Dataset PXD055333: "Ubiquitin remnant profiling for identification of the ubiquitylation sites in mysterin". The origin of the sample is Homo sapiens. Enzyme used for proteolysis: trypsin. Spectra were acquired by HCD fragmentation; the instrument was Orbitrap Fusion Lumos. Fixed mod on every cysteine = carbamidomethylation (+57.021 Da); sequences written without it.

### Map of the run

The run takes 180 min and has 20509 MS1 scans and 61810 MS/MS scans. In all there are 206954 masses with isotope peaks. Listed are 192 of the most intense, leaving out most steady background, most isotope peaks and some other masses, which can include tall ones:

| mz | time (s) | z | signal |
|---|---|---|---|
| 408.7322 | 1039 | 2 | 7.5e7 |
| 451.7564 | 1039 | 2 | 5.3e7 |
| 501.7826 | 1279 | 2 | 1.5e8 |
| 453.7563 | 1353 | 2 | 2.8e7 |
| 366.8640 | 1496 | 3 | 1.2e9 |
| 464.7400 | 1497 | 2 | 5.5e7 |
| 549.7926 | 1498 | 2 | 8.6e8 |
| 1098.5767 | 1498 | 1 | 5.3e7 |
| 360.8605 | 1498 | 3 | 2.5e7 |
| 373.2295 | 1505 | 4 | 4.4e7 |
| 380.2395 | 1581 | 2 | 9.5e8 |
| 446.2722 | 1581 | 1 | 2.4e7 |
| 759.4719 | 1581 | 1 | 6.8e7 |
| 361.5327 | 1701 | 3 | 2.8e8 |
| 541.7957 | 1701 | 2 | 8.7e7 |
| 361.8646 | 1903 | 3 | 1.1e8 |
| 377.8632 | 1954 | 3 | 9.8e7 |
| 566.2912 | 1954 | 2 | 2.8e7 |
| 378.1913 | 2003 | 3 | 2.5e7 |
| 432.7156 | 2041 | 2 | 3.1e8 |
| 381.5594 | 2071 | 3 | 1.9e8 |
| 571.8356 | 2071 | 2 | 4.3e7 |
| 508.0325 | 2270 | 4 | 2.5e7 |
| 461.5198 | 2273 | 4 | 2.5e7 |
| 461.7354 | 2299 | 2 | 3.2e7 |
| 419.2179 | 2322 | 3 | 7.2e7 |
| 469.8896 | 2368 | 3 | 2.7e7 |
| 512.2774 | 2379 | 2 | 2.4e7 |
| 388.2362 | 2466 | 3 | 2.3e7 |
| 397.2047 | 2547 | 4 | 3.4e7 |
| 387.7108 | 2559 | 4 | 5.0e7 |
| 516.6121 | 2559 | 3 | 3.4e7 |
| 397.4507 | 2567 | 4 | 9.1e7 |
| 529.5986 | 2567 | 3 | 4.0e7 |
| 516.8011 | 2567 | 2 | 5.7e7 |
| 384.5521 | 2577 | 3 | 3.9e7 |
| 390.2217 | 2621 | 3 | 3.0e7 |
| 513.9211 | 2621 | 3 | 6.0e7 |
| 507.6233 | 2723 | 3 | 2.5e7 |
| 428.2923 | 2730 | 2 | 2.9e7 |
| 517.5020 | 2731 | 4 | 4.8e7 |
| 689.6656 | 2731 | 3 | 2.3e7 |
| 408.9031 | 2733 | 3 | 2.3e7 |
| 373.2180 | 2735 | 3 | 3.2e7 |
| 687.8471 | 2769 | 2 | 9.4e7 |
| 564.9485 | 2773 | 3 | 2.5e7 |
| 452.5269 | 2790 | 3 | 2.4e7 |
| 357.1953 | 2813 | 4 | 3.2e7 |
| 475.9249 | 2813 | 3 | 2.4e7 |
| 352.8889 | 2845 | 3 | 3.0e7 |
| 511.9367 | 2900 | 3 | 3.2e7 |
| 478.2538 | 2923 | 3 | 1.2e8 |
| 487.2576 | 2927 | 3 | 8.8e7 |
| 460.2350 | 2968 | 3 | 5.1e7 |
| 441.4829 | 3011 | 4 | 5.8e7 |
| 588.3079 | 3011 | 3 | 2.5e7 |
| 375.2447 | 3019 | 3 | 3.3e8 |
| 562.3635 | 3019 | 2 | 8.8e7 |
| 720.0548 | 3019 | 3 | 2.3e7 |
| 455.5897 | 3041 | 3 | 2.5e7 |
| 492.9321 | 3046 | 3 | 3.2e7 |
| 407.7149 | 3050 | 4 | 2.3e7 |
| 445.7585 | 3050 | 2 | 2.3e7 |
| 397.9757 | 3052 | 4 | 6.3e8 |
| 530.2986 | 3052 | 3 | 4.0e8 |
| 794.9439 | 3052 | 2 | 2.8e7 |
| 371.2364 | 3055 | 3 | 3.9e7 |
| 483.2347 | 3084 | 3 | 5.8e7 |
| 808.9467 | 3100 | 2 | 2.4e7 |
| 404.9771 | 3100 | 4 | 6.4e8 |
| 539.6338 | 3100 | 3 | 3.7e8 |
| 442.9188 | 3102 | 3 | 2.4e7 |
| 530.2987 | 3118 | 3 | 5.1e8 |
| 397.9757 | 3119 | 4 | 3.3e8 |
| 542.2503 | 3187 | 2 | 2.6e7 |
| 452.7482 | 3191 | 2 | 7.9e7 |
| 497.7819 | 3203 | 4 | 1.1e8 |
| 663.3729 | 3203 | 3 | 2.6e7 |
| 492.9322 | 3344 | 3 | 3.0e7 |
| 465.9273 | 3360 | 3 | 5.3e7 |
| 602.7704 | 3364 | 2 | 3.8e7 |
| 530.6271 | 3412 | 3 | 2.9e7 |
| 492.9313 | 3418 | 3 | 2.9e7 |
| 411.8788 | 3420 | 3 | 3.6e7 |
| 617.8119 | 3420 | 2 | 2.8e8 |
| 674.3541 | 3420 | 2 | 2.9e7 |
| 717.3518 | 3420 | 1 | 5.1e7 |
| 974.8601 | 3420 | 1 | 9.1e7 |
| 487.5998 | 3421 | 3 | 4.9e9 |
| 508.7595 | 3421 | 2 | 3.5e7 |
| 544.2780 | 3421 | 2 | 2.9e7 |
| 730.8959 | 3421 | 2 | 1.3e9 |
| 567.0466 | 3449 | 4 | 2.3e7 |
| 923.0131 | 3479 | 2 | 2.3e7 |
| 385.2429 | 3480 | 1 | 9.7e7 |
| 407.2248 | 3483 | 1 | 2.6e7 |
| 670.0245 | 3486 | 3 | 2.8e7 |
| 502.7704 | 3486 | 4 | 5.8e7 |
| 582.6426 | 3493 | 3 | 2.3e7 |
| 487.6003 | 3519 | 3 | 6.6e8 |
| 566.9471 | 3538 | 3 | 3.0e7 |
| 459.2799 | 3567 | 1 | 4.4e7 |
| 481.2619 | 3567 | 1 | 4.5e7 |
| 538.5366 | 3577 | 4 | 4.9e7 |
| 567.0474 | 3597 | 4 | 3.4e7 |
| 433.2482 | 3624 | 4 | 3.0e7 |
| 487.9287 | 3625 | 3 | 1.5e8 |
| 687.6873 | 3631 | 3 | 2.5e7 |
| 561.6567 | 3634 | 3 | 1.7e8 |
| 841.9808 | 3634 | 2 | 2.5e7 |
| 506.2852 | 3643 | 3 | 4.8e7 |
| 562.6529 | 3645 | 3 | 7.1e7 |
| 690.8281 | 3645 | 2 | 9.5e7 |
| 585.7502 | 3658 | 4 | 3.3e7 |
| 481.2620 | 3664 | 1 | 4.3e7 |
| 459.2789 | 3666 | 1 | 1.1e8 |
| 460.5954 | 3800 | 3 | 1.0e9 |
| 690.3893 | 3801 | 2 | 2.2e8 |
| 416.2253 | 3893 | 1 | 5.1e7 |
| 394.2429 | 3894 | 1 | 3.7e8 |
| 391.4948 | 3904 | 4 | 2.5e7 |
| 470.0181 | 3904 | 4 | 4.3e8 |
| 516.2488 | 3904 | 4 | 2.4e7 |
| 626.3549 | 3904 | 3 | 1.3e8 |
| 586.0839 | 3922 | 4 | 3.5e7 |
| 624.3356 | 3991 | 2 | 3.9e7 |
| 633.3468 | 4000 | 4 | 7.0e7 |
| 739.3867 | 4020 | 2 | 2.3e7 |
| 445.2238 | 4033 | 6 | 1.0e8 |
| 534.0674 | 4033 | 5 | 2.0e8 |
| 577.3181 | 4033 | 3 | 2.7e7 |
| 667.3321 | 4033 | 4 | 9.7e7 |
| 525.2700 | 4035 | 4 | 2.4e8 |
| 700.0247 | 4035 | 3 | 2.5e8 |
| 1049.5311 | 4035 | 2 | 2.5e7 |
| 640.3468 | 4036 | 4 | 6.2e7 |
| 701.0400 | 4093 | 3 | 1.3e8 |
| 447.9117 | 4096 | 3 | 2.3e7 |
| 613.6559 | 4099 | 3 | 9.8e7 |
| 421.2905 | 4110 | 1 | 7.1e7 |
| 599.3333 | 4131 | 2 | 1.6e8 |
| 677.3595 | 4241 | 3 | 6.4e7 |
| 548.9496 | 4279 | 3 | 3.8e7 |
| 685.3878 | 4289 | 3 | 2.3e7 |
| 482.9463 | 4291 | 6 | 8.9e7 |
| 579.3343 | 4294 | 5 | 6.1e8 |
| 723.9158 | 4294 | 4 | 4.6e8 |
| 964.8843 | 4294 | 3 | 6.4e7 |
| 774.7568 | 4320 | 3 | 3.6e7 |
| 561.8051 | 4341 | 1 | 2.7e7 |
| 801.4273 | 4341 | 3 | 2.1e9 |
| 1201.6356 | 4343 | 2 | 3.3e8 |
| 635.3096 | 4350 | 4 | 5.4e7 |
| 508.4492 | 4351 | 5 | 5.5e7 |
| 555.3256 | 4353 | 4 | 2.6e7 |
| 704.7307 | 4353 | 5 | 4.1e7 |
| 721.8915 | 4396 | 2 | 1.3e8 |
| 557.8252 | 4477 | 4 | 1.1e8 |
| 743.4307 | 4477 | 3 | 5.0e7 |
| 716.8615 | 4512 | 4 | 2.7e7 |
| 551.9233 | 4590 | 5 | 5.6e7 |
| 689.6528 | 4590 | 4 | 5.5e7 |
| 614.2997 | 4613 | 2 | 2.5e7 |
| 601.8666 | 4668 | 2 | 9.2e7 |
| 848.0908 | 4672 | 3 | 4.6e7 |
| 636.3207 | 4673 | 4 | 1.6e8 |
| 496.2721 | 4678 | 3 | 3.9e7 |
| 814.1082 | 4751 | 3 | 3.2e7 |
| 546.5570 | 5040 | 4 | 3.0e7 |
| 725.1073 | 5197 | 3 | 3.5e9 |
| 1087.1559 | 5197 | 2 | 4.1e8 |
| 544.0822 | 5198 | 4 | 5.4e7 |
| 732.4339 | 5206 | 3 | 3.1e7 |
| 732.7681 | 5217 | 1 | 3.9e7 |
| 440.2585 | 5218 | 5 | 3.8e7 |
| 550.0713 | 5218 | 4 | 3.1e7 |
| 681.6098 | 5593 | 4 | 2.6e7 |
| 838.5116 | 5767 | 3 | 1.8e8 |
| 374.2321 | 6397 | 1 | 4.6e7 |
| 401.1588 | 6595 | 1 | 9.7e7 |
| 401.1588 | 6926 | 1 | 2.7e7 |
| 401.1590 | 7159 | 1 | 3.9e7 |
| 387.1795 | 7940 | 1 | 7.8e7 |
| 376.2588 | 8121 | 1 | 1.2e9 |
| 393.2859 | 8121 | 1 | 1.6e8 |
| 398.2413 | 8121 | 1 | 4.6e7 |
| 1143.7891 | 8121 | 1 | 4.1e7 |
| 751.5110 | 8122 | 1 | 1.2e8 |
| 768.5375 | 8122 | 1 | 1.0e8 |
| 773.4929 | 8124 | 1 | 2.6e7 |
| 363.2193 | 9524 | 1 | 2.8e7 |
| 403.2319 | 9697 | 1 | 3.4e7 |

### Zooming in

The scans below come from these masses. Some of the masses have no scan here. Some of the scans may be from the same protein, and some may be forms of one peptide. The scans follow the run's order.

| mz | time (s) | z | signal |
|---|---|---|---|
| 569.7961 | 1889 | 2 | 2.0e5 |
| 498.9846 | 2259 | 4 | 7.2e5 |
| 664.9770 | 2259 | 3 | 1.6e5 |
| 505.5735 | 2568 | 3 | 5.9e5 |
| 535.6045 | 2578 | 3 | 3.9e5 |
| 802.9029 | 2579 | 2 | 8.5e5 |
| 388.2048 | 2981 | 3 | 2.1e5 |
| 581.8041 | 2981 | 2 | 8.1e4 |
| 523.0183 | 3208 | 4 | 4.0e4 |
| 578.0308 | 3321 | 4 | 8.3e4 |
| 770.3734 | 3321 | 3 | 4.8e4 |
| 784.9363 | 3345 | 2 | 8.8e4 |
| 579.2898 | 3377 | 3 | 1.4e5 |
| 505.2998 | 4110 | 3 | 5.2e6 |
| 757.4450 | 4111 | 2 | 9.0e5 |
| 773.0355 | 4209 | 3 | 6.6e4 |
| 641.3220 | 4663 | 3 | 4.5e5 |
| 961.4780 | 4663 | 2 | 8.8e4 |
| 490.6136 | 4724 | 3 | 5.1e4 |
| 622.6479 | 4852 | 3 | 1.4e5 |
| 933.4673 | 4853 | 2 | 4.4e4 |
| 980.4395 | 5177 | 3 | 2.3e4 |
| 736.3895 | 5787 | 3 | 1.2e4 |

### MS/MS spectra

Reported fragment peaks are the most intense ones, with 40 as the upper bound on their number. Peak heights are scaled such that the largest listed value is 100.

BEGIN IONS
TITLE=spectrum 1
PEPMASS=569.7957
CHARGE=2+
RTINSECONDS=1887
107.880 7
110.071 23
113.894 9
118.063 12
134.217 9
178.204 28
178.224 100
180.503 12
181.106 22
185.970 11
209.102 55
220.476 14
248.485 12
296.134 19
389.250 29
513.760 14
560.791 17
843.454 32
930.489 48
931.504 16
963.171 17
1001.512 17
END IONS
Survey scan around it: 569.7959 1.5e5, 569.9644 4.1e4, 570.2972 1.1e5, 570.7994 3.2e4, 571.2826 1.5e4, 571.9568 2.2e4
ID: HASPEDIK(+114.04)K
Estimated probability: 50%
Competing matches: HASPEDIKK(+114.04) (confidence 45%)
The peaks do not settle the modification site.
Protein: DnaJ homolog subfamily B member 6 (DNAJB6, O75190)
Ions assigned for the first candidate: 110.07 (immonium H), 181.11 (a2), 209.10 (b2), 296.13 (b3), 389.25 (y2), 560.79 (parent-H2O++), 843.45 (y6), 930.49 (y7)

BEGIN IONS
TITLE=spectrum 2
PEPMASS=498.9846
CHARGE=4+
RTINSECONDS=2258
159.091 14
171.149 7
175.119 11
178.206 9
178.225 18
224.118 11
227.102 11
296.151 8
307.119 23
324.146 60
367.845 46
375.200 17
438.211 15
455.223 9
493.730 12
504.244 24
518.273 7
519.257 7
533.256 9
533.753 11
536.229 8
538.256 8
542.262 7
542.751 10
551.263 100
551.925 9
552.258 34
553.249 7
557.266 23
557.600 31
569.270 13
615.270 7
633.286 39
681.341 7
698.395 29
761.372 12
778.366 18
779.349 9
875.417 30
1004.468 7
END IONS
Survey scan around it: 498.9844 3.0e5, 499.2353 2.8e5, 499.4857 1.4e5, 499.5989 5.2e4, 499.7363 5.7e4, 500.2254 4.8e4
ID: WHPDK(+114.04)NPENKEEAER
Estimated probability: 99%
Protein: DnaJ homolog subfamily B member 6 (DNAJB6, O75190) (or a close relative)
Ions assigned: 159.09 (immonium W), 175.12 (y1), 227.10 (int. PE), 296.15 (a2), 324.15 (b2), 367.85 (y9+++), 375.20 (y3), 438.21 (y7++), 455.22 (int. PDK(+114.04)), 493.73 (y8-H2O++), 504.24 (y4), 536.23 (b4), 542.26 (y9-H2O++), 542.75 (y9-NH3++), 551.26 (y9++), 557.27 (y13+++), 557.60 (y13+++ M+1), 569.27 (int. PDK(+114.04)N), 615.27 (y5-H2O), 633.29 (y5), 778.37 (b5), 875.42 (y7), 1004.47 (y8)

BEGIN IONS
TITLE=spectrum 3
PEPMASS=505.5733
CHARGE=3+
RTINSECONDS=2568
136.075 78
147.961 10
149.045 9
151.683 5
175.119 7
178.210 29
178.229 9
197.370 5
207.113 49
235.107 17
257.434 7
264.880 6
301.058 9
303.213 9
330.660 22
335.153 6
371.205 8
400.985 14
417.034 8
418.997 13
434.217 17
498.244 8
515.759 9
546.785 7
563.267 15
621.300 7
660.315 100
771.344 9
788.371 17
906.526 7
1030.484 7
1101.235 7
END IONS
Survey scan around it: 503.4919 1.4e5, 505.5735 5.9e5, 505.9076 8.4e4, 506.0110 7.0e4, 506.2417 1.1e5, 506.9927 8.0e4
ID: YAYSK(+114.04)QPEVCR
Estimated probability: 99%
Protein: Protein adenylyltransferase SelO, mitochondrial (SELENOO, Q9BVL4)
Ions assigned: 136.08 (immonium Y), 175.12 (y1), 207.11 (a2), 235.11 (b2), 330.66 (y5++), 335.15 (y2), 371.21 (int. K(+114.04)Q), 434.22 (y3), 515.76 (y7++), 563.27 (y4), 621.30 (int. YSK(+114.04)Q), 660.32 (y5), 771.34 (y6-NH3), 788.37 (y6)

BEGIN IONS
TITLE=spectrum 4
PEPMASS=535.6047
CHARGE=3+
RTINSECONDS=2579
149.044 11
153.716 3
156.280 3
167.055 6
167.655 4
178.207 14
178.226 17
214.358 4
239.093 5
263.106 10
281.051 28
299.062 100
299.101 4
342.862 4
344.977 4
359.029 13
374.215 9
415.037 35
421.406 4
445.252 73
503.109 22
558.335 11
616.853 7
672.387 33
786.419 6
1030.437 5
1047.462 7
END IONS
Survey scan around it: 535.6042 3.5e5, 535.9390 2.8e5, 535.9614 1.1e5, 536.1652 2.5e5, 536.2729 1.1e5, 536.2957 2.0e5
ID: (+42.01)-SSK(+114.04)TASTNNIAQAR
Estimated probability: 90%
Protein: Guanine nucleotide-binding protein G(I)/G(S)/G(O) subunit gamma-12 (GNG12, Q9UBI6)
Ions assigned: 374.22 (y3), 445.25 (y4), 558.34 (y5), 672.39 (y6), 786.42 (y7), 1030.44 (b9-NH3), 1047.46 (b9)

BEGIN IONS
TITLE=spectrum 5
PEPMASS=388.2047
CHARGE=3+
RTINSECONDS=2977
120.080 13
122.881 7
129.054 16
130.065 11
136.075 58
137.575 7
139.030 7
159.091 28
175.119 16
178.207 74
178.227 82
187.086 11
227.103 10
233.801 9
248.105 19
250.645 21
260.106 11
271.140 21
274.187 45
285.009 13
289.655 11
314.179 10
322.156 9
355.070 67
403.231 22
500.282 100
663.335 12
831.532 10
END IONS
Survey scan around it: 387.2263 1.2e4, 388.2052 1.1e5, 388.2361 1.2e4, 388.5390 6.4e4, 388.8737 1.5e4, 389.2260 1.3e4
ID: AK(+114.04)WYPEVR
Estimated probability: 99%
Protein: Ras-related C3 botulinum toxin substrate 1 (RAC1, P63000) (or a close relative)
Ions assigned: 136.08 (immonium Y), 159.09 (immonium W), 175.12 (y1), 227.10 (int. PE), 250.65 (y4++), 274.19 (y2), 314.18 (b2), 403.23 (y3), 500.28 (y4)

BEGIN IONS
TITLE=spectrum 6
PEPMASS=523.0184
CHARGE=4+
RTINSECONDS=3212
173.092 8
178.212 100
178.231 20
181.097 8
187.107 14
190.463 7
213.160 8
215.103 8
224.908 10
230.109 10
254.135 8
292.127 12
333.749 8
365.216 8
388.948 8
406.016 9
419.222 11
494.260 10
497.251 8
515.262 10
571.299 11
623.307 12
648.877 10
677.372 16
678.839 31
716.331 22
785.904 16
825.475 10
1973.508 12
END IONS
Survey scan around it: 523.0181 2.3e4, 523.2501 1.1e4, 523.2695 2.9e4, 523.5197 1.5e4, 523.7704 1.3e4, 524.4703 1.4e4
ID: YQVQTICEK(+114.04)GLHVGQSK
Estimated probability: 80%
Competing matches: YQVQTICEKGLHVGQSK(+114.04) (confidence 5%)
The peaks do not settle the modification site.
Protein: Protein TASOR (TASOR, Q9UK61)
Ions assigned for the first candidate: 173.09 (y3-NH3++), 292.13 (b2), 419.22 (y4), 678.84 (y11++), 785.90 (y13++)

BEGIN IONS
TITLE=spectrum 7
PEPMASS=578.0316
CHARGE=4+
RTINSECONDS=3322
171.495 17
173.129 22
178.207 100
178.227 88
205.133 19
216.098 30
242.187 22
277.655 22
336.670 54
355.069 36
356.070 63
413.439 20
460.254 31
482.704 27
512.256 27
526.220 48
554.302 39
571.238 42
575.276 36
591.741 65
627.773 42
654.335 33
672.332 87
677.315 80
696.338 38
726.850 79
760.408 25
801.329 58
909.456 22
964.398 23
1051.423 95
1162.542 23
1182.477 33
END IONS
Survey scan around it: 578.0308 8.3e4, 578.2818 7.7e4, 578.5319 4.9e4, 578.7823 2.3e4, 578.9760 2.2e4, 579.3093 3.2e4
ID: IKVSK(+114.04)ASADLMSYCEEHAR
Estimated probability: 85%
Competing matches: something unlisted (confidence 15%)
Protein: Guanine nucleotide-binding protein G(I)/G(S)/G(O) subunit gamma-12 (GNG12, Q9UBI6)
Ions assigned: 242.19 (b2), 482.70 (y7++), 512.26 (y4), 526.22 (y8++), 591.74 (y9++), 801.33 (y6), 964.40 (y7), 1051.42 (y8), 1182.48 (y9)

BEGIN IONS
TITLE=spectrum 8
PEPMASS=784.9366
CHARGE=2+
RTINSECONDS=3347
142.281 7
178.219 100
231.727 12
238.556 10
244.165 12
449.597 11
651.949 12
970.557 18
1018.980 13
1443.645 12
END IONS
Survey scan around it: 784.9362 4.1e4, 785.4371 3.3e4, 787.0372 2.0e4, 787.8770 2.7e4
ID: IDQK(+114.04)AVDSQILPK
Estimated probability: 60%
Competing matches: something unlisted (confidence 40%)
Protein: Large ribosomal subunit protein eL6 (RPL6, Q02878), if the peptide is right
Ions assigned: 244.17 (y2), 970.56 (y9)

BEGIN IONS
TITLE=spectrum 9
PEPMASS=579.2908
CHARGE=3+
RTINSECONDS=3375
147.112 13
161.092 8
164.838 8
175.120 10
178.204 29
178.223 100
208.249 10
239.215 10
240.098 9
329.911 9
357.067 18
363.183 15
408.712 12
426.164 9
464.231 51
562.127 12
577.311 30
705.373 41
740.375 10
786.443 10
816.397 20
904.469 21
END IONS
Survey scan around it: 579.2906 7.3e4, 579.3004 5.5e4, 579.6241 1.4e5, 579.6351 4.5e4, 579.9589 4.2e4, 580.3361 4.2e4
ID: QQGEK(+114.04)FAQQITGMR
Estimated probability: 99%
Protein: Ras-related protein Rab-12 (RAB12, Q6IQ22)
Ions assigned: 175.12 (y1), 240.10 (b2-NH3), 363.18 (y3), 426.16 (b4-NH3), 464.23 (y4), 577.31 (y5), 705.37 (y6), 740.38 (y12++), 904.47 (y8)

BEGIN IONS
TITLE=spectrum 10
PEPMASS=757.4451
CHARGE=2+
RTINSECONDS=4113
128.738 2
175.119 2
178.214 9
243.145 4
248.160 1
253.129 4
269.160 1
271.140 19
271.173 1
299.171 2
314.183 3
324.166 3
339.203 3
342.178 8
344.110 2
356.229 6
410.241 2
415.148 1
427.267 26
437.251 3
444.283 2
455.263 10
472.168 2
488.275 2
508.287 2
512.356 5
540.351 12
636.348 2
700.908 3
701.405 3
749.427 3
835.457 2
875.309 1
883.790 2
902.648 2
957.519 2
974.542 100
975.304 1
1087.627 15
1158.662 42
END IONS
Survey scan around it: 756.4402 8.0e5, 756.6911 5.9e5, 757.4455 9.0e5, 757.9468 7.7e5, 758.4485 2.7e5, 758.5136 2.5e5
ID: IK(+114.04)AIPQLQGYLR
Estimated probability: 99%
Protein: Large ribosomal subunit protein eL6 (RPL6, Q02878)
Ions assigned: 175.12 (y1), 299.17 (int. LQG), 314.18 (int. K(+114.04)A), 339.20 (b2-NH3), 356.23 (b2), 410.24 (b3-NH3), 427.27 (b3), 508.29 (y4), 512.36 (a4), 540.35 (b4), 636.35 (y5), 700.91 (y11++), 701.41 (y11++ M+1), 749.43 (y6), 957.52 (y8-NH3), 974.54 (y8), 1087.63 (y9), 1158.66 (y10)

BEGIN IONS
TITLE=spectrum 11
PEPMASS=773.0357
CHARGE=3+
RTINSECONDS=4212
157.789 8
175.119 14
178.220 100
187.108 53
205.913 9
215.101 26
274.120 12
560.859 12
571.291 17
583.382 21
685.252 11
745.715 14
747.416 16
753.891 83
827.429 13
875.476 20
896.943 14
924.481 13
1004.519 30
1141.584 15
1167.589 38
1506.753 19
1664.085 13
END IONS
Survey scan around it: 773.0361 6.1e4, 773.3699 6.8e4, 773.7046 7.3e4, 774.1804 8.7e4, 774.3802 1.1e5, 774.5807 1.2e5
ID: DVFYDGNPK(+114.04)YEQCTVVLR
Estimated probability: 90%
Protein: Protein adenylyltransferase SelO, mitochondrial (SELENOO, Q9BVL4)
Ions assigned: 175.12 (y1), 187.11 (a2), 215.10 (b2), 747.42 (y6), 753.89 (y11++), 875.48 (y7), 896.94 (y14++), 1004.52 (y8), 1167.59 (y9)

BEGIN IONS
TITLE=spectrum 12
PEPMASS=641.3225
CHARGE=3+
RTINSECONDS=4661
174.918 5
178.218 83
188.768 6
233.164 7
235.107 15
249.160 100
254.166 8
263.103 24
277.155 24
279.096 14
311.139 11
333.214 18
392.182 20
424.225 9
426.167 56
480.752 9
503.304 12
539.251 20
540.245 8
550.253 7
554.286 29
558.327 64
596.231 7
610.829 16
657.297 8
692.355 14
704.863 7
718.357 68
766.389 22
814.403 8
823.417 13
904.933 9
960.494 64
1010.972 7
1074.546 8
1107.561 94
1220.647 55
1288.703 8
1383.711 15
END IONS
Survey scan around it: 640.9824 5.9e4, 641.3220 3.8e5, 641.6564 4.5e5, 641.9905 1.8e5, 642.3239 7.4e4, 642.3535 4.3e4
ID: LYDFYLFK(+114.04)CPQSVK
Estimated probability: 99%
Protein: Transcriptional regulator QRICH1 (QRICH1, Q2TAL8)
Ions assigned: 235.11 (int. DF-CO), 249.16 (a2), 263.10 (int. DF), 277.16 (b2), 279.10 (int. YD), 311.14 (int. FY), 333.21 (y3), 392.18 (b3), 424.23 (int. FYL), 426.17 (int. YDF), 480.75 (y7++), 539.25 (b4), 554.29 (y8++), 558.33 (y5), 610.83 (y9++), 692.36 (y10++), 718.36 (y6), 814.40 (y12-H2O++), 823.42 (y12++), 904.93 (y13++), 960.49 (y7), 1107.56 (y8), 1220.65 (y9), 1383.71 (y10)

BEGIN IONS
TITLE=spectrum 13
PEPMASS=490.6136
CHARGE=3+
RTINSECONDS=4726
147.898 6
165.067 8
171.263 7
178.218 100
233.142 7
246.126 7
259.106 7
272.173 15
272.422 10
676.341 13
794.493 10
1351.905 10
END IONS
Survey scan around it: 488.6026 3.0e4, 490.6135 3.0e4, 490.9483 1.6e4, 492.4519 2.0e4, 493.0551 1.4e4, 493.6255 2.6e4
ID: VLHALFLFQEPR
Estimated probability: 60%
Competing matches: something unlisted (confidence 40%)
Protein: Protein TASOR (TASOR, Q9UK61), if the peptide is right
Ions assigned: 272.17 (y2), 676.34 (y5), 794.49 (b7)

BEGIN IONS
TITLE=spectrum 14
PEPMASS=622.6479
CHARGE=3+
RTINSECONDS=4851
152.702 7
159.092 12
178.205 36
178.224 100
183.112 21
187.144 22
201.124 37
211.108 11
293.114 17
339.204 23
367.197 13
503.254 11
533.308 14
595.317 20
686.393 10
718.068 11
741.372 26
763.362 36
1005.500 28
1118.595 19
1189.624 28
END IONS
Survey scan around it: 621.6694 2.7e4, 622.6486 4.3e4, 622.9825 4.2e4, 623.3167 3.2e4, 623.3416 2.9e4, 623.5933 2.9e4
ID: EVGVYEALK(+114.04)DDSWLK
Estimated probability: 90%
Protein: Malate dehydrogenase, cytoplasmic (MDH1, P40925)
Ions assigned: 159.09 (immonium W), 201.12 (a2), 211.11 (b2-H2O), 293.11 (int. YE), 367.20 (b4-H2O), 503.25 (y7++), 533.31 (y4), 595.32 (y9++), 741.37 (y11++), 763.36 (y6), 1005.50 (y7), 1118.60 (y8), 1189.62 (y9)

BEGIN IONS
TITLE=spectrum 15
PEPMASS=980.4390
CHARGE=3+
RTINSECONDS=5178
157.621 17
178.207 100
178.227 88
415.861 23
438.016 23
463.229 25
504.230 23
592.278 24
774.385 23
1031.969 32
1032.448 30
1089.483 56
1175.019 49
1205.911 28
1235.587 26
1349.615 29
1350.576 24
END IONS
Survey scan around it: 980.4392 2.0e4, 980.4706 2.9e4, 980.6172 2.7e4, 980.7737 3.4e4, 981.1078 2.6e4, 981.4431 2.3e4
ID: YGK(+114.04)EGLN(+0.98)GGGGGGSHFDSPFEFGFTFR
Estimated probability: 60%
Competing matches: something unlisted (confidence 40%)
Protein: DnaJ homolog subfamily B member 6 (DNAJB6, O75190), if the peptide is right
Ions assigned: 463.23 (b3), 592.28 (b4), 774.39 (y6), 1031.97 (y20++), 1089.48 (y21++), 1349.62 (y11)

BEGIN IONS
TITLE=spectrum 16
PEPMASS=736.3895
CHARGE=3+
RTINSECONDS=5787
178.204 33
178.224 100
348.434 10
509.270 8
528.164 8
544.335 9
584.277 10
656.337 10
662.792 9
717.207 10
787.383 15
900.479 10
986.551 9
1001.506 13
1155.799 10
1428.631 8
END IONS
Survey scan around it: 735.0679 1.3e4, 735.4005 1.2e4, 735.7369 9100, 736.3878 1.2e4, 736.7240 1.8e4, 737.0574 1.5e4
ID: QLGAHSPSTLLTTLMFFNTK
Estimated probability: 90%
Protein: Transcriptional regulator QRICH1 (QRICH1, Q2TAL8)
Ions assigned: 509.27 (y4), 656.34 (y5), 787.38 (y6), 1001.51 (y8)

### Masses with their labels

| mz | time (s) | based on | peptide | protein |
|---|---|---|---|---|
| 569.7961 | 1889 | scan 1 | HASPEDIK(+114.04)K (site uncertain) | DNAJB6 |
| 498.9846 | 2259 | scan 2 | WHPDK(+114.04)NPENKEEAER | DNAJB6 (or a close relative) |
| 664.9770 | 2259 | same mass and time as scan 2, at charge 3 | WHPDK(+114.04)NPENKEEAER | DNAJB6 (or a close relative) |
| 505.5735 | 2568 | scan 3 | YAYSK(+114.04)QPEVCR | SELENOO |
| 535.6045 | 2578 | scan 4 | (+42.01)-SSK(+114.04)TASTNNIAQAR | GNG12 |
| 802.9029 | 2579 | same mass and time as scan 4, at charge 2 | (+42.01)-SSK(+114.04)TASTNNIAQAR | GNG12 |
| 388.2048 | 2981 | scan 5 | AK(+114.04)WYPEVR | RAC1 (or a close relative) |
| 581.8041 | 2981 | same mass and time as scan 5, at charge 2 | AK(+114.04)WYPEVR | RAC1 (or a close relative) |
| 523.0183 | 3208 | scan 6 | YQVQTICEK(+114.04)GLHVGQSK (site uncertain) | TASOR |
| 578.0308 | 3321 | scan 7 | IKVSK(+114.04)ASADLMSYCEEHAR | GNG12 |
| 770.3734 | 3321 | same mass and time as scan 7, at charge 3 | IKVSK(+114.04)ASADLMSYCEEHAR | GNG12 |
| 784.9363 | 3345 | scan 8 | IDQK(+114.04)AVDSQILPK (uncertain) | RPL6, if the peptide is right |
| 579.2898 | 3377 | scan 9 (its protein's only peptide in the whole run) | QQGEK(+114.04)FAQQITGMR | RAB12 (rests on one peptide) |
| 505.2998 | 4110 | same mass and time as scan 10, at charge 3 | IK(+114.04)AIPQLQGYLR | RPL6 |
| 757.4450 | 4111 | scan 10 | IK(+114.04)AIPQLQGYLR | RPL6 |
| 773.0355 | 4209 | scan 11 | DVFYDGNPK(+114.04)YEQCTVVLR | SELENOO |
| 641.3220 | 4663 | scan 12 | LYDFYLFK(+114.04)CPQSVK | QRICH1 |
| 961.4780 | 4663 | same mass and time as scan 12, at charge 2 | LYDFYLFK(+114.04)CPQSVK | QRICH1 |
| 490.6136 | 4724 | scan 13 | VLHALFLFQEPR (uncertain) | TASOR, if the peptide is right |
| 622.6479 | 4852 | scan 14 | EVGVYEALK(+114.04)DDSWLK | MDH1 |
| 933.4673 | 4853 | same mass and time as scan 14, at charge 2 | EVGVYEALK(+114.04)DDSWLK | MDH1 |
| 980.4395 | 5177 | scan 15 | YGK(+114.04)EGLN(+0.98)GGGGGGSHFDSPFEFGFTFR (uncertain) | DNAJB6, if the peptide is right |
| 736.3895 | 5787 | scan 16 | QLGAHSPSTLLTTLMFFNTK | QRICH1 |

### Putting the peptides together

- Scans 1 and 2: 2 peptides of DnaJ homolog subfamily B member 6 (DNAJB6, O75190). These scans cover residues 13-21 and 30-44 of its 326 residues. 1 of the peptides could also come from a close relative. Scan 15 may belong here too.
- Scans 3 and 11: 2 peptides of Protein adenylyltransferase SelO, mitochondrial (SELENOO, Q9BVL4). These scans cover residues 229-246 and 373-383 of its 669 residues.
- Scans 4 and 7: 2 peptides of Guanine nucleotide-binding protein G(I)/G(S)/G(O) subunit gamma-12 (GNG12, Q9UBI6). These scans cover residues 2-15 and 30-48 of its 72 residues.
- Scans 12 and 16: 2 peptides of Transcriptional regulator QRICH1 (QRICH1, Q2TAL8). These scans cover residues 613-632 and 705-718 of its 776 residues.